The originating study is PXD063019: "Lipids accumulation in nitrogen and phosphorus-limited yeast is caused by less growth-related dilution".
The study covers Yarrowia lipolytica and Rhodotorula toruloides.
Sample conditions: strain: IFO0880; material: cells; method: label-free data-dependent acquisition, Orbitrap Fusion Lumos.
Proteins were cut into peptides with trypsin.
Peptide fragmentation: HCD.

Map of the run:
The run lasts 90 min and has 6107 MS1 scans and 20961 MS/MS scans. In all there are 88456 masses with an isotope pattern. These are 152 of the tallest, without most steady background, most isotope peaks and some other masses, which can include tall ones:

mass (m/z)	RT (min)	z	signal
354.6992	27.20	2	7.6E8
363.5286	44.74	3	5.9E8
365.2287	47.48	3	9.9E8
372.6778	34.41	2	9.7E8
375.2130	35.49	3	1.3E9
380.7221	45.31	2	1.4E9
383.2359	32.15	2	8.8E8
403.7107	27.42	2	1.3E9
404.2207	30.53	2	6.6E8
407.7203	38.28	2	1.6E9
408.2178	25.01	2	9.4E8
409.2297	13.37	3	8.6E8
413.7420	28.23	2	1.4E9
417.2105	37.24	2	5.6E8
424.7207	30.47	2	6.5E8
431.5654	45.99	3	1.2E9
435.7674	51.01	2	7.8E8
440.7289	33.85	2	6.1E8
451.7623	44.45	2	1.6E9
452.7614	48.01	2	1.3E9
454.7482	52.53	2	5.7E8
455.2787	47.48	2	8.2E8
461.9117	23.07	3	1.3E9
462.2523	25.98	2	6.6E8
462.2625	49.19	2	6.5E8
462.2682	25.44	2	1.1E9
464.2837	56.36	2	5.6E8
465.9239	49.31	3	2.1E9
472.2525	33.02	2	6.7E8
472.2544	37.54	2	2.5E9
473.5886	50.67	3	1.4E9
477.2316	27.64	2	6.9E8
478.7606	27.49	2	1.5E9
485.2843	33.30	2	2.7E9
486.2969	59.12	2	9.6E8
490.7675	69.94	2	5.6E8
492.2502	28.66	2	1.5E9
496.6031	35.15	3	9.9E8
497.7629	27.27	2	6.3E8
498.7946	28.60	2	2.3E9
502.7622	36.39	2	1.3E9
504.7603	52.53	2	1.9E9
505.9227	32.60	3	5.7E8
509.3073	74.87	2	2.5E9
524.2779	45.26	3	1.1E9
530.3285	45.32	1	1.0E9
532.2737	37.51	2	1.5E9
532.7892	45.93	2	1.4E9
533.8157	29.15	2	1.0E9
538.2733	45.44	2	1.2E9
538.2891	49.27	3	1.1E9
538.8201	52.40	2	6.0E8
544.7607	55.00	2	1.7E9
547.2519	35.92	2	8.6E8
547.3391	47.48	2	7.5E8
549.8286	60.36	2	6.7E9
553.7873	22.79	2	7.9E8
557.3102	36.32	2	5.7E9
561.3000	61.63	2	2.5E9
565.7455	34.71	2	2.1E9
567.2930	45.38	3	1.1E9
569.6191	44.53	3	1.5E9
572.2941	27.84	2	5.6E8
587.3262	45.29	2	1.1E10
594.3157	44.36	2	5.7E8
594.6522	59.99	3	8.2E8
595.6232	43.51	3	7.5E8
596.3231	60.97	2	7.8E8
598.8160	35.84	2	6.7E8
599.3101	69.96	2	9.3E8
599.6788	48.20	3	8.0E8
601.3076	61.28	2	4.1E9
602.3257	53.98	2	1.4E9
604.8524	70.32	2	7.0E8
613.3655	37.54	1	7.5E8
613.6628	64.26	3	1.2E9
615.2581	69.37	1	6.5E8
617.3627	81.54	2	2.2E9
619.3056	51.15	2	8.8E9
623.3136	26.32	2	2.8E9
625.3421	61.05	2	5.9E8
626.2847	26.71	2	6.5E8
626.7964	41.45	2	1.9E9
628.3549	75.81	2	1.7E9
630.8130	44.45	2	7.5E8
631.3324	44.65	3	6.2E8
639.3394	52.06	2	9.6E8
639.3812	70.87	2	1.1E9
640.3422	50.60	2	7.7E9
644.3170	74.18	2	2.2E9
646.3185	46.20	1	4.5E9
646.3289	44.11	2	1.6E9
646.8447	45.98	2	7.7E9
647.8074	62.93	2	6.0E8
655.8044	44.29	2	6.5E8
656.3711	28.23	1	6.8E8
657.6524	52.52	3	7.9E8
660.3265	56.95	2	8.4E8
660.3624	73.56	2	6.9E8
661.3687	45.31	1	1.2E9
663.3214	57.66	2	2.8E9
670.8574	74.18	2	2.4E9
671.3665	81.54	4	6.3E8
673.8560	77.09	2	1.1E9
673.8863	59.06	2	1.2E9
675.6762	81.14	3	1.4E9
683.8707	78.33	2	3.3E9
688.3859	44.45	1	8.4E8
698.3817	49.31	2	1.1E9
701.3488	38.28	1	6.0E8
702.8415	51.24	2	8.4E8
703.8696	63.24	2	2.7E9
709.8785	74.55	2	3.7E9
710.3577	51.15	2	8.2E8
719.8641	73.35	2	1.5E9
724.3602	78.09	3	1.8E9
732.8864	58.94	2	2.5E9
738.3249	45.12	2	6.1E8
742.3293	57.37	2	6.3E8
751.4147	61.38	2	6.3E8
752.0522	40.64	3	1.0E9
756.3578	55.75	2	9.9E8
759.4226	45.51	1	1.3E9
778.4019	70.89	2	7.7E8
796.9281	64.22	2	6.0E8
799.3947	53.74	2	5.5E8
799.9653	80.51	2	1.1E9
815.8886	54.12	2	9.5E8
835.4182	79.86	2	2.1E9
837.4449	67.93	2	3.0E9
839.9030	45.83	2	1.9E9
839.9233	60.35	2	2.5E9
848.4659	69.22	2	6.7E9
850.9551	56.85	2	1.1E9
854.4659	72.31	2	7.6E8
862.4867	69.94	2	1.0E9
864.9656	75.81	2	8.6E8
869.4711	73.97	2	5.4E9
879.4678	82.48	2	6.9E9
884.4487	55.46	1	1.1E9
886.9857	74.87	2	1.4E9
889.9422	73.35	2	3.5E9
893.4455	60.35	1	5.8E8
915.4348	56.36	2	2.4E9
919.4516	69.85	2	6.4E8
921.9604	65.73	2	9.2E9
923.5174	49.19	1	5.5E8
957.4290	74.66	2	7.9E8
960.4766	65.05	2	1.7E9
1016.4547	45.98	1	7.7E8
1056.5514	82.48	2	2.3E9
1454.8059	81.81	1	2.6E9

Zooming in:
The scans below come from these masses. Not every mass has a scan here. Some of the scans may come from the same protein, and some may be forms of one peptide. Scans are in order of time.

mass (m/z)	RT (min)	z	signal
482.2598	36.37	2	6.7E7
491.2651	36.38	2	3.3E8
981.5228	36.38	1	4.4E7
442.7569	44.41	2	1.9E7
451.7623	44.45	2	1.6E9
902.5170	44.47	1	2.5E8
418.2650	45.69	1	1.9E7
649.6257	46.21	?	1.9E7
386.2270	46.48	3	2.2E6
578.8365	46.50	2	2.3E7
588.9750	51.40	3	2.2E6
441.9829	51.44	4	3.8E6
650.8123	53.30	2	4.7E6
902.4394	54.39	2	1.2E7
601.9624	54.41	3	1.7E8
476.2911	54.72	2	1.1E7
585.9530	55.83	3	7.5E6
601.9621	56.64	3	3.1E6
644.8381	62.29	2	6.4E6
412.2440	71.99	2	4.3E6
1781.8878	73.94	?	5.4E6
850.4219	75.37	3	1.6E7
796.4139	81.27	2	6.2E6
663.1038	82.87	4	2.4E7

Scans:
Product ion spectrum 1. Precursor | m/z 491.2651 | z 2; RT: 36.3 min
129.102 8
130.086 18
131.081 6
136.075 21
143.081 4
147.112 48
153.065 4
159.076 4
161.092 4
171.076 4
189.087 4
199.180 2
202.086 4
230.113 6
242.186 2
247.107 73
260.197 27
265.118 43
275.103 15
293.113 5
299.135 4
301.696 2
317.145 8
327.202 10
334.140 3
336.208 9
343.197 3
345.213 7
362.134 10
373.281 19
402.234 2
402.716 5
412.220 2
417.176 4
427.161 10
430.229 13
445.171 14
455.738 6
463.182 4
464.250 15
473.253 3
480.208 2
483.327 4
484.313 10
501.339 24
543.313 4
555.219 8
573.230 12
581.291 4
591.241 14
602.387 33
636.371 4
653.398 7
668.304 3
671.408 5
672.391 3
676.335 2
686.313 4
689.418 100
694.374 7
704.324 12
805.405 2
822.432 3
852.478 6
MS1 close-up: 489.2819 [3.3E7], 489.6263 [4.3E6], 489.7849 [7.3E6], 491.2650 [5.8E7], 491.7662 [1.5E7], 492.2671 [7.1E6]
Annotation:
147.112,y1
260.197,y2
373.281,y3
501.339,y4
602.387,y5
301.696,y5^2+
689.418,y6
345.213,y6^2+
852.478,y7
293.113,b2
129.102,y1-H2O
130.086,y1-NH3
242.186,y2-H2O
483.327,y4-H2O
484.313,y4-NH3
671.408,y6-H2O
672.391,y6-NH3
336.208,y6-H2O^2+
275.103,b2-H2O
362.134,b3-H2O
463.182,b4-H2O
591.241,b5-H2O
704.324,b6-H2O
265.118,a2
161.092,internal ST-CO
171.076,internal ST-H2O
189.087,internal ST
230.113,internal TQ
299.135,internal STQ-H2O
317.145,internal STQ
343.197,internal TQI
430.229,internal STQI
480.208,internal YSTQ
136.075,imm. Y
Peptide: EYSTQIIK - 0.99
Protein: glycine hydroxymethyltransferase (FGENESH: predicted gene_10.321, A0A0K3CKY5)

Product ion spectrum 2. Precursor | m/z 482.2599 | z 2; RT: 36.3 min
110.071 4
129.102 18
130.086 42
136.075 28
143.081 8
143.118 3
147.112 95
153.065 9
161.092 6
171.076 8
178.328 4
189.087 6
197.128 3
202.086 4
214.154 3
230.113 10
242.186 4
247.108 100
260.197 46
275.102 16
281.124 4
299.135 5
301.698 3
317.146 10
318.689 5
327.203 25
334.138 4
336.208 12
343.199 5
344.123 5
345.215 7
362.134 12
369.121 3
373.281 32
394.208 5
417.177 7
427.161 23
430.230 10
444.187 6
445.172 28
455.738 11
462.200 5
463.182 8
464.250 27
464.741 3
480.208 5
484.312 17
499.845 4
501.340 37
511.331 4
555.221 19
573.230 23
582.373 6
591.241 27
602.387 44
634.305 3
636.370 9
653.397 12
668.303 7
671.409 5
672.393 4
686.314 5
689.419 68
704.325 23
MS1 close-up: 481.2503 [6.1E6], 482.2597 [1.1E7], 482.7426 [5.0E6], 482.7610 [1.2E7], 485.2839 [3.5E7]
Against scan 1, this peptide measures about 18.01 Da lighter. Recurring here: scan 1's y1, y2, y3, y4, y5, y5^2+, y6 and y6^2+. Shifted by that mass: that scan's b2 to 275.102.
Annotation:
147.112,y1
260.197,y2
373.281,y3
501.340,y4
602.387,y5
301.698,y5^2+
689.419,y6
345.215,y6^2+
275.102,b2
362.134,b3
463.182,b4
591.241,b5
704.325,b6
129.102,y1-H2O
130.086,y1-NH3
242.186,y2-H2O
484.312,y4-NH3
671.409,y6-H2O
672.393,y6-NH3
336.208,y6-H2O^2+
344.123,b3-H2O
445.172,b4-H2O
573.230,b5-H2O
686.314,b6-H2O
247.108,a2
334.138,a3
161.092,internal ST-CO
171.076,internal ST-H2O
189.087,internal ST
230.113,internal TQ
299.135,internal STQ-H2O
317.146,internal STQ
343.199,internal TQI
430.230,internal STQI
480.208,internal YSTQ
136.075,imm. Y
Peptide: (-18.01)-EYSTQIIK - 0.75
Protein: glycine hydroxymethyltransferase (FGENESH: predicted gene_10.321, A0A0K3CKY5), if the peptide is right

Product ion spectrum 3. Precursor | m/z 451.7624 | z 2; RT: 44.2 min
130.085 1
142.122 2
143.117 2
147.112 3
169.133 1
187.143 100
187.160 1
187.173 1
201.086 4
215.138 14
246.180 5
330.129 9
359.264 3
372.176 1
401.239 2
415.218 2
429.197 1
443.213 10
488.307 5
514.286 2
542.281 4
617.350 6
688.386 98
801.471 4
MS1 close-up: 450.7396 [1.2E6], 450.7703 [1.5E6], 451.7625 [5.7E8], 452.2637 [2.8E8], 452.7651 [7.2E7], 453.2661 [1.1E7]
Annotation:
147.112,y1
246.180,y2
359.264,y3
488.307,y4
617.350,y5
688.386,y6
801.471,y7
401.239,y7^2+
215.138,b2
415.218,b4
130.085,y1-NH3
187.143,a2
201.086,internal AE
330.129,internal AEE
372.176,internal EEL
443.213,internal IAEE
Peptide: TIAEELVK - 0.99
Protein: glycine hydroxymethyltransferase (FGENESH: predicted gene_10.321, A0A0K3CKY5)

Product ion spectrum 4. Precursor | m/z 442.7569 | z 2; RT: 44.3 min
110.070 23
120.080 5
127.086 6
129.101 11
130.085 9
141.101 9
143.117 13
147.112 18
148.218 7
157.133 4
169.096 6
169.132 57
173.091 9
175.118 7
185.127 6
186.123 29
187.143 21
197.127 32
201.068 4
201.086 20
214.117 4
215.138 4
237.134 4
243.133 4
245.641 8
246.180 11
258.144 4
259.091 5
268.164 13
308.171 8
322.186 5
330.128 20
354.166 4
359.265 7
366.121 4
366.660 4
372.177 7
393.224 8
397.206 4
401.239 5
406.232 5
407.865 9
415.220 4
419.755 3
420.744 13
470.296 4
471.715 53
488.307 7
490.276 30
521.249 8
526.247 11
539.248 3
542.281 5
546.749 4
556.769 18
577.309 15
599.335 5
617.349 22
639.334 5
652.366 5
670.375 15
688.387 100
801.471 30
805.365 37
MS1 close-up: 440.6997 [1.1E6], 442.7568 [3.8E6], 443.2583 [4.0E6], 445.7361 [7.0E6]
Compared with scan 3, the neutral mass is about 18.01 Da lighter. The peaks in common include that scan's y1, y2, y3, y4, y5, y6, y7 and y7^2+. Moved by the same mass: that scan's b2 to 197.127, b4 to 397.206.
Annotation:
147.112,y1
246.180,y2
359.265,y3
488.307,y4
617.349,y5
688.387,y6
801.471,y7
401.239,y7^2+
197.127,b2
268.164,b3
397.206,b4
526.247,b5
639.334,b6
129.101,y1-H2O
130.085,y1-NH3
470.296,y4-H2O
599.335,y5-H2O
670.375,y6-H2O
169.132,a2
157.133,internal IA-CO
173.091,internal AE-CO
185.127,internal IA
201.086,internal AE
215.138,internal EL-CO
243.133,internal EL
259.091,internal EE
330.128,internal AEE
354.166,internal EEL-H2O
372.177,internal EEL
Peptide: T(-18.01)IAEELVK - 0.90
Protein: glycine hydroxymethyltransferase (FGENESH: predicted gene_10.321, A0A0K3CKY5)

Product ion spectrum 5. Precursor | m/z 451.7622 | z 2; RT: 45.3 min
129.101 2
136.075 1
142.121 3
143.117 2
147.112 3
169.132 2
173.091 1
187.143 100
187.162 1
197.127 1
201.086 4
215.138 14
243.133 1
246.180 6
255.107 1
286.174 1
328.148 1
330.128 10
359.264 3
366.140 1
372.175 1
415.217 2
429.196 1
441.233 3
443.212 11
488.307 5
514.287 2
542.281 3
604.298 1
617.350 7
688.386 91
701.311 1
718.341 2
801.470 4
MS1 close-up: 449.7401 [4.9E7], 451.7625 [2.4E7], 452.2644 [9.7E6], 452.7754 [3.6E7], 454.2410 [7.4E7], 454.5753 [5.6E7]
Same precursor as scan 3. The peaks in common include that scan's b4, y1, y2, y3, y4, y5, y6 and y7.
Annotation:
147.112,y1
246.180,y2
359.264,y3
488.307,y4
617.350,y5
688.386,y6
801.470,y7
215.138,b2
286.174,b3
415.217,b4
129.101,y1-H2O
197.127,b2-H2O
187.143,a2
173.091,internal AE-CO
201.086,internal AE
243.133,internal EL
330.128,internal AEE
372.175,internal EEL
443.212,internal IAEE
Peptide: TIAEELVK - 0.99
Protein: glycine hydroxymethyltransferase (FGENESH: predicted gene_10.321, A0A0K3CKY5)

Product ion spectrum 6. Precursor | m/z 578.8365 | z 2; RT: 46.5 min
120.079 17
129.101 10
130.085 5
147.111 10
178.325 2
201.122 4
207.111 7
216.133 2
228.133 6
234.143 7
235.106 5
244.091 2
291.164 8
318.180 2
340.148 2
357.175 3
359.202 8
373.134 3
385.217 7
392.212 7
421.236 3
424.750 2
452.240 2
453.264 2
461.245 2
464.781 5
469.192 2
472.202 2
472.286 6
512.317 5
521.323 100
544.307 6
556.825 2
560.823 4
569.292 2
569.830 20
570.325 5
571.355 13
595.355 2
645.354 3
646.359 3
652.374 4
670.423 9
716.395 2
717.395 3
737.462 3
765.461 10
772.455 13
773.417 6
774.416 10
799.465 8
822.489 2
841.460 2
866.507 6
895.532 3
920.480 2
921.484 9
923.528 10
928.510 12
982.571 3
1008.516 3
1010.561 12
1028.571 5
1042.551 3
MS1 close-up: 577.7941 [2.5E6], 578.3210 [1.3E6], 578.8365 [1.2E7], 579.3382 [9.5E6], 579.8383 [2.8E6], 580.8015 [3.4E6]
Annotation:
147.111,y1
234.143,y2
291.164,y3
392.212,y4
772.455,y8
464.781,y9^2+
521.323,y10^2+
385.217,b3
595.355,b5
652.374,b6
765.461,b7
866.507,b8
923.528,b9
1010.561,b10
129.101,y1-H2O
130.085,y1-NH3
216.133,y2-H2O
544.307,y6-H2O
512.317,y10-H2O^2+
318.180,b6-NH3^2+
424.750,b8-H2O^2+
453.264,b9-H2O^2+
201.122,a2
737.462,a7
895.532,a9
982.571,a10
569.830,prec-H2O^2+
570.325,prec-NH3^2+
Peptide: DLRPLGLTGSK - 0.99
Protein: glycine hydroxymethyltransferase (FGENESH: predicted gene_10.321, A0A0K3CKY5)

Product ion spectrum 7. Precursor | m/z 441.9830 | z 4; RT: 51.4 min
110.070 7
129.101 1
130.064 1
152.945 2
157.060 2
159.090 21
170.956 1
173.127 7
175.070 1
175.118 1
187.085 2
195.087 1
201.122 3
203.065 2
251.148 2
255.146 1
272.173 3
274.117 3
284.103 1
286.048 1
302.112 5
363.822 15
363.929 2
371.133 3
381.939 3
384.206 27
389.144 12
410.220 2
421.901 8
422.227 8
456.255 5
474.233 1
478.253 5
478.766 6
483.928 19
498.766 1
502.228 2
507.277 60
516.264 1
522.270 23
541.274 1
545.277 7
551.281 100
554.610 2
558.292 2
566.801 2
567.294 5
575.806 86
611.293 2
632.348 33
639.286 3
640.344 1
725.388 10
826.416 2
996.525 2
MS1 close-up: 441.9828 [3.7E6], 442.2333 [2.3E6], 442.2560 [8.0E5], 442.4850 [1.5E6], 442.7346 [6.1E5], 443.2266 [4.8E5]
Annotation:
175.118,y1
272.173,y2
456.255,y4
422.227,y8^2+
478.766,y9^2+
507.277,y10^2+
575.806,y11^2+
384.206,y11^3+
632.348,y12^2+
421.901,y12^3+
725.388,y13^2+
483.928,y13^3+
522.270,y14^3+
826.416,y15^2+
551.281,y15^3+
201.122,b2
502.228,b4
255.146,y2-NH3
996.525,y10-NH3
498.766,y10-NH3^2+
566.801,y11-H2O^2+
567.294,y11-NH3^2+
173.127,a2
474.233,a4
157.060,internal SS-H2O
175.070,internal SS
195.087,internal HG
203.065,internal SD
251.148,internal LH
274.117,internal DW-CO
302.112,internal DW
371.133,internal SDW-H2O
389.144,internal SDW
110.070,imm. H
159.090,imm. W
Peptide: ISDWLHGLGSSRPSPR - 0.99
Protein: Calcium-activated chloride channel-domain containing protein (FGENESH: predicted gene_16.51, A0A0K3CNF5)

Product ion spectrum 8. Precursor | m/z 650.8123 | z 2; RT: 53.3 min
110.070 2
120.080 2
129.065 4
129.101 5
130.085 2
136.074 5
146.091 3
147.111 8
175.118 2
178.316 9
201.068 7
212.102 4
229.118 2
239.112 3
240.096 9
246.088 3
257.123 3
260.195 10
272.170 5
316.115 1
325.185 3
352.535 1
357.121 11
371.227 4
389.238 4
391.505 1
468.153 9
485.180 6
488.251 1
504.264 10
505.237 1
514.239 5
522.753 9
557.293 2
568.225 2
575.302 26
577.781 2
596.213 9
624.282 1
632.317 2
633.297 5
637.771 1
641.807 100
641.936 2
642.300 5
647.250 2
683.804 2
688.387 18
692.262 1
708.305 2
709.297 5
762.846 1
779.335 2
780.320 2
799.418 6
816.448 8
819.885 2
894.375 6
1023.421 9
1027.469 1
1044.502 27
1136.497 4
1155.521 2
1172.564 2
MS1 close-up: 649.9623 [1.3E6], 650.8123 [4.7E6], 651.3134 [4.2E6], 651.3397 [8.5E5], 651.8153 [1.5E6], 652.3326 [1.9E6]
Annotation:
147.111,y1
260.195,y2
389.238,y3
504.264,y4
575.302,y5
688.387,y6
816.448,y7
1044.502,y8
522.753,y8^2+
1172.564,y9
257.123,b2
485.180,b3
129.101,y1-H2O
130.085,y1-NH3
371.227,y3-H2O
557.293,y5-H2O
799.418,y7-NH3
1027.469,y8-NH3
514.239,y8-NH3^2+
1155.521,y9-NH3
577.781,y9-H2O^2+
239.112,b2-H2O
240.096,b2-NH3
468.153,b3-NH3
596.213,b4-NH3
708.305,b5-H2O
709.297,b5-NH3
779.335,b6-H2O
780.320,b6-NH3
894.375,b7-H2O
1023.421,b8-H2O
1136.497,b9-H2O
641.807,prec-H2O^2+
642.300,prec-NH3^2+
316.115,internal ADE
357.121,internal QC(+125.05)
Peptide: QQC(+125.05)QLADELK - 0.99
Protein: a variant or close relative of Calcineurin subunit B (Rt10032_c07g3053, A0A511KGI5)

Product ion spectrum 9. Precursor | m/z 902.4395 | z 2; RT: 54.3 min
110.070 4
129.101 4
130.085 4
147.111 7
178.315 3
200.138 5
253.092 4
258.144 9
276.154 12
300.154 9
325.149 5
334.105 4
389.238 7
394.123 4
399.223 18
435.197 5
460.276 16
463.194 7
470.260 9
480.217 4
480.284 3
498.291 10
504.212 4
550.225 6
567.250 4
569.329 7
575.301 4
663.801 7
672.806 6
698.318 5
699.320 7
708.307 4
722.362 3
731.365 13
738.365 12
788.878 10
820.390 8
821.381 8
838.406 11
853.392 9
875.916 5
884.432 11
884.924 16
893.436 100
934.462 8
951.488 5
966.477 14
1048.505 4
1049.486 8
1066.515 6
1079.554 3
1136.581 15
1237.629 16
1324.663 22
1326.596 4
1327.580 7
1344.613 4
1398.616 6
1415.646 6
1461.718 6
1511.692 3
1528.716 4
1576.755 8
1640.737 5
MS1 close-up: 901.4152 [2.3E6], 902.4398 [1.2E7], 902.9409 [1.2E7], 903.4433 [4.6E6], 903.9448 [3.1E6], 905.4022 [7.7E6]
Annotation:
147.111,y1
276.154,y2
389.238,y3
460.276,y4
575.301,y5
738.365,y6
853.392,y7
966.477,y8
1079.554,y9
1136.581,y10
1237.629,y11
1324.663,y12
1461.718,y13
731.365,y13^2+
1576.755,y14
788.878,y14^2+
480.217,b4
567.250,b5
838.406,b8
951.488,b9
1066.515,b10
1344.613,b12
672.806,b12^2+
1415.646,b13
1528.716,b14
129.101,y1-H2O
130.085,y1-NH3
258.144,y2-H2O
722.362,y13-H2O^2+
325.149,b3-H2O
463.194,b4-NH3
550.225,b5-NH3
820.390,b8-H2O
821.381,b8-NH3
934.462,b9-NH3
1048.505,b10-H2O
1049.486,b10-NH3
1326.596,b12-H2O
1327.580,b12-NH3
663.801,b12-H2O^2+
1398.616,b13-NH3
699.320,b13-H2O^2+
1511.692,b14-NH3
1640.737,b15-NH3
200.138,a2
893.436,prec-H2O^2+
253.092,internal DH
300.154,internal DAL
394.123,internal DYD
399.223,internal GIID
110.070,imm. H
Peptide: QVDHSTGIIDYDALEK - 0.99
Protein: glycine hydroxymethyltransferase (FGENESH: predicted gene_10.321, A0A0K3CKY5)

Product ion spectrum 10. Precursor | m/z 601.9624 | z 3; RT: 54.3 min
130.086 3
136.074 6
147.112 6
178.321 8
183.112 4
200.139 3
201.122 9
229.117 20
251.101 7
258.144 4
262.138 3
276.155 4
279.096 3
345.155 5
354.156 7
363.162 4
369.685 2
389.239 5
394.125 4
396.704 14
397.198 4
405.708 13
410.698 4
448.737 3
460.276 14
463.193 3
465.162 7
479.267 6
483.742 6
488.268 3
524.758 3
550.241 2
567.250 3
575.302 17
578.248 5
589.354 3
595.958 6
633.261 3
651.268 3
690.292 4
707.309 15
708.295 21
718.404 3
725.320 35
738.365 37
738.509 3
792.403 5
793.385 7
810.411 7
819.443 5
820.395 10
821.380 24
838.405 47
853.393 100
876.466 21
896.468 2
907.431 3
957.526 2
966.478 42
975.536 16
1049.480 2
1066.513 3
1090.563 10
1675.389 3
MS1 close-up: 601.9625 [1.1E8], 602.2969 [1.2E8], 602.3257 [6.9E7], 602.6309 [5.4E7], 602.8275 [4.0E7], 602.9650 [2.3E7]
The same neutral mass as scan 9, at another charge and at about the same time. The peaks in common include scan 9's y1, y2, y3, y4, y5, y6, y7 and y8.
Annotation:
147.112,y1
276.155,y2
389.239,y3
460.276,y4
575.302,y5
738.365,y6
369.685,y6^2+
853.393,y7
966.478,y8
483.742,y8^2+
567.250,b5
725.320,b7
363.162,b7^2+
838.405,b8
1066.513,b10
130.086,y1-NH3
258.144,y2-H2O
463.193,b4-NH3
651.268,b6-NH3
707.309,b7-H2O
708.295,b7-NH3
354.156,b7-H2O^2+
820.395,b8-H2O
821.380,b8-NH3
410.698,b8-H2O^2+
1049.480,b10-NH3
524.758,b10-H2O^2+
200.139,a2
810.411,a8
595.958,prec-H2O^3+
201.122,internal ID-CO
229.117,internal ID
251.101,internal DY-CO
279.096,internal DY
394.125,internal DYD
465.162,internal DYDA
136.074,imm. Y
Peptide: QVDHSTGIIDYDALEK - 0.99
Protein: glycine hydroxymethyltransferase (FGENESH: predicted gene_10.321, A0A0K3CKY5)

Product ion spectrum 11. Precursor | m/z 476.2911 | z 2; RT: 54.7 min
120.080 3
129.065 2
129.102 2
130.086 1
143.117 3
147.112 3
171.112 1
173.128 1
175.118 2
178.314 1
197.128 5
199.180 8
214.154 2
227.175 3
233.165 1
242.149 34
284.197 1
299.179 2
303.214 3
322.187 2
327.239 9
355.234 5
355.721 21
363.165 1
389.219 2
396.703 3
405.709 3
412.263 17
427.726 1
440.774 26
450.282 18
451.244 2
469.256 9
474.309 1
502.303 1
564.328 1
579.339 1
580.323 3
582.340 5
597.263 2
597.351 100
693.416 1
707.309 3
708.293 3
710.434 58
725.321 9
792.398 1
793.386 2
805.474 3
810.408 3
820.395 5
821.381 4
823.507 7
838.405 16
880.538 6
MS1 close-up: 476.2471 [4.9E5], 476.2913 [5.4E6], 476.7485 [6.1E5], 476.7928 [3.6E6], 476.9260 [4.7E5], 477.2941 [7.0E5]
Annotation:
147.112,y1
303.214,y2
450.282,y3
597.351,y4
299.179,y4^2+
710.434,y5
355.721,y5^2+
412.263,y6^2+
880.538,y7
440.774,y7^2+
129.065,b2
242.149,b3
355.234,b4
502.303,b5
805.474,b7
129.102,y1-H2O
130.086,y1-NH3
579.339,y4-H2O
580.323,y4-NH3
214.154,a3
327.239,a4
474.309,a5
143.117,internal GL-CO
171.112,internal GL
199.180,internal LI-CO
227.175,internal LI
284.197,internal GLI
451.244,internal FFR
564.328,internal IFFR
120.080,imm. F
Peptide: AGLIFFRK - 0.99
Protein: glycine hydroxymethyltransferase (FGENESH: predicted gene_10.321, A0A0K3CKY5)

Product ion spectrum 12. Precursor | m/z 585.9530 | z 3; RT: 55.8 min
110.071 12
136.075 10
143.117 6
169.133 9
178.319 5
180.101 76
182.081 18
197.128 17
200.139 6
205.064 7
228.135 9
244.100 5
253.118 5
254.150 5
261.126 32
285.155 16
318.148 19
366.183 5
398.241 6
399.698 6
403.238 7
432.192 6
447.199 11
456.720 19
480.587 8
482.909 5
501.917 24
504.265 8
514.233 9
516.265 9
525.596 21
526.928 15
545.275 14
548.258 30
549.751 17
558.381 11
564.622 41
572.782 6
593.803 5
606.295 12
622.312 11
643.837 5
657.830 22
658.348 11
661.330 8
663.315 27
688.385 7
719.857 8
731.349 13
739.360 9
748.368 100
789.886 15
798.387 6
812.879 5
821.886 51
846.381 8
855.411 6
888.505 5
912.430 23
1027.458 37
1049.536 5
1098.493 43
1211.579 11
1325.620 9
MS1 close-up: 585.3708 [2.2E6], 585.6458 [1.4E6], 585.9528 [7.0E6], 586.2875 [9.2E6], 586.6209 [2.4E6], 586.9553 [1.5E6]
Annotation:
182.081,y1
253.118,y2
447.199,y4
661.330,y6
798.387,y7
399.698,y7^2+
855.411,y8
912.430,y9
456.720,y9^2+
1027.458,y10
514.233,y10^2+
1098.493,y11
549.751,y11^2+
1211.579,y12
606.295,y12^2+
1325.620,y13
663.315,y13^2+
719.857,y14^2+
748.368,y15^2+
821.886,y16^2+
548.258,y16^3+
261.126,b2
318.148,b3
545.275,b5
739.360,y15-H2O^2+
789.886,y16-CH4SO^2+
812.879,y16-H2O^2+
197.128,b2-CH4SO
254.150,b3-CH4SO
564.622,prec-CH4SO^3+
200.139,internal LN-CO
205.064,internal M(+15.99)G
228.135,internal LN
285.155,internal GLN
398.241,internal GLNL
432.192,internal M(+15.99)GLN
110.071,imm. H
136.075,imm. Y
Peptide: IM(+15.99)GLNLADGGHLTHGAY - 0.99
Protein: glycine hydroxymethyltransferase (FGENESH: predicted gene_10.321, A0A0K3CKY5)

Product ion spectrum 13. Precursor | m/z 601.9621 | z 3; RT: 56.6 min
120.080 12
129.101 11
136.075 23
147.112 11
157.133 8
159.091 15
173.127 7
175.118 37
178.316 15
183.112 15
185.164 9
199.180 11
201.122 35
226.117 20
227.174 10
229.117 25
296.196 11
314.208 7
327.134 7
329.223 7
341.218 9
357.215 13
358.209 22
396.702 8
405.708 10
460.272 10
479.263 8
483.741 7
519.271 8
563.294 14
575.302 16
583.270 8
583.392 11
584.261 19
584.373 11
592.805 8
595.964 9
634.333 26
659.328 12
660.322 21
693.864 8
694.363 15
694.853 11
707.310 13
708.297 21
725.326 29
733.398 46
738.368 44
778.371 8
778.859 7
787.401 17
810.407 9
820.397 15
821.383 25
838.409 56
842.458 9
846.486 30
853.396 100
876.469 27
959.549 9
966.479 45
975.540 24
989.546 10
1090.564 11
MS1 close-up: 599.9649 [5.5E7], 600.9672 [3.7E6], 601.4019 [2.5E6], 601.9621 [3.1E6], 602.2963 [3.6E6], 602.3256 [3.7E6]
The same neutral mass as scan 9, at another charge, but 2 min later. The peaks in common include scan 9's b8, y1, y4, y5, y6, y7 and y8.
Annotation:
147.112,y1
460.272,y4
575.302,y5
738.368,y6
853.396,y7
966.479,y8
483.741,y8^2+
725.326,b7
838.409,b8
129.101,y1-H2O
707.310,b7-H2O
708.297,b7-NH3
820.397,b8-H2O
821.383,b8-NH3
810.407,a8
595.964,prec-H2O^3+
136.075,imm. Y
Peptide: QVDHSTGIIDYDALEK - 0.90
Protein: glycine hydroxymethyltransferase (FGENESH: predicted gene_10.321, A0A0K3CKY5)

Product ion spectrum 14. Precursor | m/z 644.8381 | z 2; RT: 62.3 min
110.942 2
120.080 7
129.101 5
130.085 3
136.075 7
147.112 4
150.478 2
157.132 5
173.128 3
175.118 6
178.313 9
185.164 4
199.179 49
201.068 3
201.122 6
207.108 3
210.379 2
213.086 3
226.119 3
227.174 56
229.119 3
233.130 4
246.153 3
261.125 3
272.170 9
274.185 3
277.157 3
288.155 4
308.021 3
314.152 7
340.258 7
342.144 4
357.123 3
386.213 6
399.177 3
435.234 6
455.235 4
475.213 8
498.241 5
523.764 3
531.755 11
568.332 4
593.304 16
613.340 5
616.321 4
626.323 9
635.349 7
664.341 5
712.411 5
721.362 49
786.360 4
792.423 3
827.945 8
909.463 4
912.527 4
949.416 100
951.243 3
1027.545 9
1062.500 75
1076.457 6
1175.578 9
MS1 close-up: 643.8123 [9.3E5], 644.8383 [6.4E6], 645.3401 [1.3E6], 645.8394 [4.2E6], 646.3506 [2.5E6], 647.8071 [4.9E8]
Annotation:
175.118,y1
272.170,y2
435.234,y3
593.304,y5
664.341,y6
721.362,y7
949.416,y8
475.213,y8^2+
1062.500,y9
531.755,y9^2+
1175.578,y10
227.174,b2
340.258,b3
288.155,y5-H2O^2+
199.179,a2
261.125,internal YP
314.152,internal IC(+125.05)-CO
342.144,internal IC(+125.05)
357.123,internal C(+125.05)GA
136.075,imm. Y
Peptide: ILIC(+125.05)GASAYPR - 0.99
Protein: glycine hydroxymethyltransferase (FGENESH: predicted gene_10.321, A0A0K3CKY5)

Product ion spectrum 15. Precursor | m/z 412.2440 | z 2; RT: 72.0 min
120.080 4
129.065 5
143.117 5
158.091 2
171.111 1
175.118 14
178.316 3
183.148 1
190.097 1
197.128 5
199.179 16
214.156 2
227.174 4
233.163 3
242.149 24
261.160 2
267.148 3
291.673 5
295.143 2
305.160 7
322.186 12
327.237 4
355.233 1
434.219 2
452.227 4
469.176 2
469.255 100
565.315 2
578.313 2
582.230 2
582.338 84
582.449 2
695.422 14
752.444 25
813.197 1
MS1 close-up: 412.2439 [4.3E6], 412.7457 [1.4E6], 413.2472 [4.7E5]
Compared with scan 11, the neutral mass is about 128.09 Da lighter. The peaks in common include scan 11's b2, b3 and b4. Shifted by that mass, divided by the ion's charge: that scan's y2 to 175.118 (y1 here), y3 to 322.186 (y2 here), y4 to 469.255 (y3 here), y5 to 582.338 (y4 here), y5^2+ to 291.673 (y4^2+ here).
Annotation:
175.118,y1
322.186,y2
469.255,y3
582.338,y4
291.673,y4^2+
695.422,y5
752.444,y6
129.065,b2
242.149,b3
355.233,b4
158.091,y1-NH3
305.160,y2-NH3
452.227,y3-NH3
565.315,y4-NH3
214.156,a3
327.237,a4
143.117,internal GL-CO
171.111,internal GL
199.179,internal LI-CO
227.174,internal LI
233.163,internal IF-CO
261.160,internal IF
267.148,internal FF-CO
295.143,internal FF
120.080,imm. F
Peptide: AGLIFFR - 0.99
Protein: glycine hydroxymethyltransferase (FGENESH: predicted gene_10.321, A0A0K3CKY5)

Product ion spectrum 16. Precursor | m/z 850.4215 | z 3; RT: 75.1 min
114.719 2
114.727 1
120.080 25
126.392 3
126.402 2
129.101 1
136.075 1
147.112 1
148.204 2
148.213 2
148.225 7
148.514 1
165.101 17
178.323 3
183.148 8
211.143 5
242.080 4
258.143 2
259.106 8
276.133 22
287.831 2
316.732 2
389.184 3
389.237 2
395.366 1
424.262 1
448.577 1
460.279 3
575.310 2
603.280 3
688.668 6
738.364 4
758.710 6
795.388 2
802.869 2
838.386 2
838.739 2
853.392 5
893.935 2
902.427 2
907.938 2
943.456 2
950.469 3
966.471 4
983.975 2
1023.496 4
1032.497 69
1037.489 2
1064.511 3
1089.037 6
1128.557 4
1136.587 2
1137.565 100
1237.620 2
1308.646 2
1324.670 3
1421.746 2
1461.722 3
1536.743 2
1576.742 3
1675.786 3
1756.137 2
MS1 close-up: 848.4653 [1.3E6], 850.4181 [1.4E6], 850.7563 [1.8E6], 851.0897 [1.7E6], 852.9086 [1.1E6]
Relative to scan 10, the neutral mass is about 745.38 Da heavier. The peaks in common include that scan's y1, y3, y4, y5, y6, y7 and y8.
Annotation:
147.112,y1
389.237,y3
460.279,y4
575.310,y5
738.364,y6
853.392,y7
966.471,y8
1136.587,y10
1237.620,y11
1324.670,y12
1461.722,y13
1576.742,y14
1675.786,y15
902.427,y16^2+
983.975,y17^2+
1032.497,y18^2+
1089.037,y19^2+
758.710,y20^3+
276.133,b2
1137.565,b20^2+
129.101,y1-H2O
258.143,y2-H2O
893.935,y16-NH3^2+
1023.496,y18-H2O^2+
259.106,b2-NH3
1128.557,b20-H2O^2+
183.148,internal PL-CO
211.143,internal PL
603.280,internal PYQVD
120.080,imm. F
136.075,imm. Y
Peptide: FQPLPYQVDHSTGIIDYDALEK - 0.99
Protein: glycine hydroxymethyltransferase (FGENESH: predicted gene_10.321, A0A0K3CKY5)

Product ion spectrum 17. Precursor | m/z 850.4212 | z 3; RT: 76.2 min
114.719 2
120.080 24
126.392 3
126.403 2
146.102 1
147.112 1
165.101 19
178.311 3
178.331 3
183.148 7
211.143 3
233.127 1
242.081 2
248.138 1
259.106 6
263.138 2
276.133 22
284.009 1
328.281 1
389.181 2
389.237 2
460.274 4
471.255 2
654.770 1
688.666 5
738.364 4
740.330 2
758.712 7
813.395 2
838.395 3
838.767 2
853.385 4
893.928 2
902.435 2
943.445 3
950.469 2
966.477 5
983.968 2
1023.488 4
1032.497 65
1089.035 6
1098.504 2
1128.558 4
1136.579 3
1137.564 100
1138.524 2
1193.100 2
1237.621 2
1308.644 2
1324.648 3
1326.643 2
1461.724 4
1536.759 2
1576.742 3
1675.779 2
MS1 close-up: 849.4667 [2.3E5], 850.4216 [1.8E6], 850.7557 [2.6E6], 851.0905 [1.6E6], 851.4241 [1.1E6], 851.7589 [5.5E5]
Same precursor as scan 16. Shared peaks include that scan's y12, y13, y14, y16^2+, y17^2+, y18^2+, y19^2+ and y20^3+.
Annotation:
147.112,y1
389.237,y3
460.274,y4
738.364,y6
853.385,y7
966.477,y8
1136.579,y10
1237.621,y11
1324.648,y12
1461.724,y13
1576.742,y14
838.395,y15^2+
902.435,y16^2+
983.968,y17^2+
1032.497,y18^2+
1089.035,y19^2+
758.712,y20^3+
276.133,b2
1137.564,b20^2+
893.928,y16-NH3^2+
1023.488,y18-H2O^2+
259.106,b2-NH3
1128.558,b20-H2O^2+
248.138,a2
183.148,internal PL-CO
211.143,internal PL
389.181,internal PYQ
471.255,internal PLPY
740.330,internal PYQVDH
120.080,imm. F
Peptide: FQPLPYQVDHSTGIIDYDALEK - 0.99
Protein: glycine hydroxymethyltransferase (FGENESH: predicted gene_10.321, A0A0K3CKY5)

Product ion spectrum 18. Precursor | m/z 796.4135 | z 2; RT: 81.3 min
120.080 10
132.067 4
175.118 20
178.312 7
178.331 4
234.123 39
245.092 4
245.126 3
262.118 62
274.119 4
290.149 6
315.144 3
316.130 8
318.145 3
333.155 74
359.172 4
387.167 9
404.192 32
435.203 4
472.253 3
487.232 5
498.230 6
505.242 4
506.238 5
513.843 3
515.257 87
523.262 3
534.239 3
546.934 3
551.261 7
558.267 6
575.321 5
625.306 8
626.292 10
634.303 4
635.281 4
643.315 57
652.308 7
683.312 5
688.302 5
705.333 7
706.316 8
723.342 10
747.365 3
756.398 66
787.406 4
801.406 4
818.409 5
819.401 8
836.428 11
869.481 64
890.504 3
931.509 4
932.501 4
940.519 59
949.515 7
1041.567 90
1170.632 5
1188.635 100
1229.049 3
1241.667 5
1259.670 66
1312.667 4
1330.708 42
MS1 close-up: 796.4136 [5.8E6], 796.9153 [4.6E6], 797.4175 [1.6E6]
Annotation:
175.118,y1
290.149,y2
515.257,y4
643.315,y5
756.398,y6
869.481,y7
940.519,y8
1041.567,y9
1188.635,y10
1259.670,y11
1330.708,y12
262.118,b2
333.155,b3
404.192,b4
551.261,b5
652.308,b6
723.342,b7
836.428,b8
949.515,b9
498.230,y4-NH3
625.306,y5-H2O
626.292,y5-NH3
1170.632,y10-H2O
1241.667,y11-H2O
245.092,b2-NH3
315.144,b3-H2O
316.130,b3-NH3
387.167,b4-NH3
534.239,b5-NH3
634.303,b6-H2O
635.281,b6-NH3
705.333,b7-H2O
706.316,b7-NH3
819.401,b8-NH3
931.509,b9-H2O
234.123,a2
523.262,a5
787.406,prec-H2O^2+
120.080,imm. F
Peptide: NFAAFTALIQPQDR - 0.99
Protein: glycine hydroxymethyltransferase (FGENESH: predicted gene_10.321, A0A0K3CKY5)

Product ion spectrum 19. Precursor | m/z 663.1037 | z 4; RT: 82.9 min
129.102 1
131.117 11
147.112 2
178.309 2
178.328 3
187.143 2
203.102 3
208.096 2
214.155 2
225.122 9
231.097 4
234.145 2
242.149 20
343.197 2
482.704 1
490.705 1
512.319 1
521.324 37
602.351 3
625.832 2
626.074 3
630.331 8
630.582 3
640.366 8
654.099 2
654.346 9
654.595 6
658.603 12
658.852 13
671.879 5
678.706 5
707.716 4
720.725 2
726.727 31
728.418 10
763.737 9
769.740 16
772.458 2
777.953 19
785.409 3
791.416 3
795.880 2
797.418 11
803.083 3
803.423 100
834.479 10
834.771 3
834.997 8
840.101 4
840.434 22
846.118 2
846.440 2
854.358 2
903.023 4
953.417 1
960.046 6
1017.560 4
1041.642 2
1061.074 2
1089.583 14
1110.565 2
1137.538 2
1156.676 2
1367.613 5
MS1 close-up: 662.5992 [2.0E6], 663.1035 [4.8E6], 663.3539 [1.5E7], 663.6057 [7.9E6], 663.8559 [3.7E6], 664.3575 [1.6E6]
Against scan 6, the neutral mass is about 1492.73 Da heavier. Recurring here: scan 6's y1, y2, y8 and y10^2+.
Annotation:
147.112,y1
234.145,y2
772.458,y8
1041.642,y10
521.324,y10^2+
1156.676,y11
671.879,y12^2+
728.418,y13^2+
777.953,y14^2+
903.023,y16^2+
602.351,y16^3+
960.046,y17^2+
640.366,y17^3+
1017.560,y18^2+
678.706,y18^3+
1061.074,y19^2+
707.716,y19^3+
1089.583,y20^2+
726.727,y20^3+
769.740,y21^3+
803.423,y22^3+
846.118,y23^3+
242.149,b2
343.197,b3
129.102,y1-H2O
512.319,y10-H2O^2+
225.122,b2-NH3
482.704,b9-H2O^2+
795.880,b14-H2O^2+
214.155,a2
658.603,prec-H2O^4+
658.852,prec-NH3^4+
203.102,internal TE-CO
231.097,internal TE
Peptide: LQTEGSDNHLVLWDLRPLGLTGSK - 0.99
Protein: glycine hydroxymethyltransferase (FGENESH: predicted gene_10.321, A0A0K3CKY5)

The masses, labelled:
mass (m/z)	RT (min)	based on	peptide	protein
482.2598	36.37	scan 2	(-18.01)-EYSTQIIK (uncertain)	glycine hydroxymethyltransferase (A0A0K3CKY5), if the peptide is right
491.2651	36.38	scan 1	EYSTQIIK	glycine hydroxymethyltransferase (A0A0K3CKY5)
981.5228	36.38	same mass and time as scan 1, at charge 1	EYSTQIIK	glycine hydroxymethyltransferase (A0A0K3CKY5)
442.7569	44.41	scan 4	T(-18.01)IAEELVK	glycine hydroxymethyltransferase (A0A0K3CKY5)
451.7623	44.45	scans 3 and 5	TIAEELVK	glycine hydroxymethyltransferase (A0A0K3CKY5)
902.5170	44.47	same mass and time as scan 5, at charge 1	TIAEELVK	glycine hydroxymethyltransferase (A0A0K3CKY5)
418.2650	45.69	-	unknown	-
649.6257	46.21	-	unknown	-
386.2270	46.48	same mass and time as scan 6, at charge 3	DLRPLGLTGSK	glycine hydroxymethyltransferase (A0A0K3CKY5)
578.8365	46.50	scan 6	DLRPLGLTGSK	glycine hydroxymethyltransferase (A0A0K3CKY5)
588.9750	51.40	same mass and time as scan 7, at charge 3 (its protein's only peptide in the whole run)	ISDWLHGLGSSRPSPR	Calcium-activated chloride channel-domain containing protein (A0A0K3CNF5) (rests on one peptide)
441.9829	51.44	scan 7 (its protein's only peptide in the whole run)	ISDWLHGLGSSRPSPR	Calcium-activated chloride channel-domain containing protein (A0A0K3CNF5) (rests on one peptide)
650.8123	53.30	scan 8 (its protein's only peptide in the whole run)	QQC(+125.05)QLADELK	a variant or close relative of Calcineurin subunit B (A0A511KGI5) (rests on one peptide)
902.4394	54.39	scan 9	QVDHSTGIIDYDALEK	glycine hydroxymethyltransferase (A0A0K3CKY5)
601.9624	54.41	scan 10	QVDHSTGIIDYDALEK	glycine hydroxymethyltransferase (A0A0K3CKY5)
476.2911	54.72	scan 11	AGLIFFRK	glycine hydroxymethyltransferase (A0A0K3CKY5)
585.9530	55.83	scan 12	IM(+15.99)GLNLADGGHLTHGAY	glycine hydroxymethyltransferase (A0A0K3CKY5)
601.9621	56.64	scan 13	QVDHSTGIIDYDALEK	glycine hydroxymethyltransferase (A0A0K3CKY5)
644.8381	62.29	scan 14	ILIC(+125.05)GASAYPR	glycine hydroxymethyltransferase (A0A0K3CKY5)
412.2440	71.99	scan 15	AGLIFFR	glycine hydroxymethyltransferase (A0A0K3CKY5)
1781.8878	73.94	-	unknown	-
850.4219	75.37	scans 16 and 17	FQPLPYQVDHSTGIIDYDALEK	glycine hydroxymethyltransferase (A0A0K3CKY5)
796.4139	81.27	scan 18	NFAAFTALIQPQDR	glycine hydroxymethyltransferase (A0A0K3CKY5)
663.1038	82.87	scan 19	LQTEGSDNHLVLWDLRPLGLTGSK	glycine hydroxymethyltransferase (A0A0K3CKY5)

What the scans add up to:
- Scans 1, 3, 4, 5, 6, 9, 10, 11, 12, 13, 14, 15, 16, 17, 18 and 19: 11 peptides of glycine hydroxymethyltransferase (FGENESH: predicted gene_10.321, A0A0K3CKY5). These scans cover residues 116-146, 159-180, 189-199, 256-263, 307-314, 318-325 and 330-353 of its 471 residues. Scan 2 may belong here too.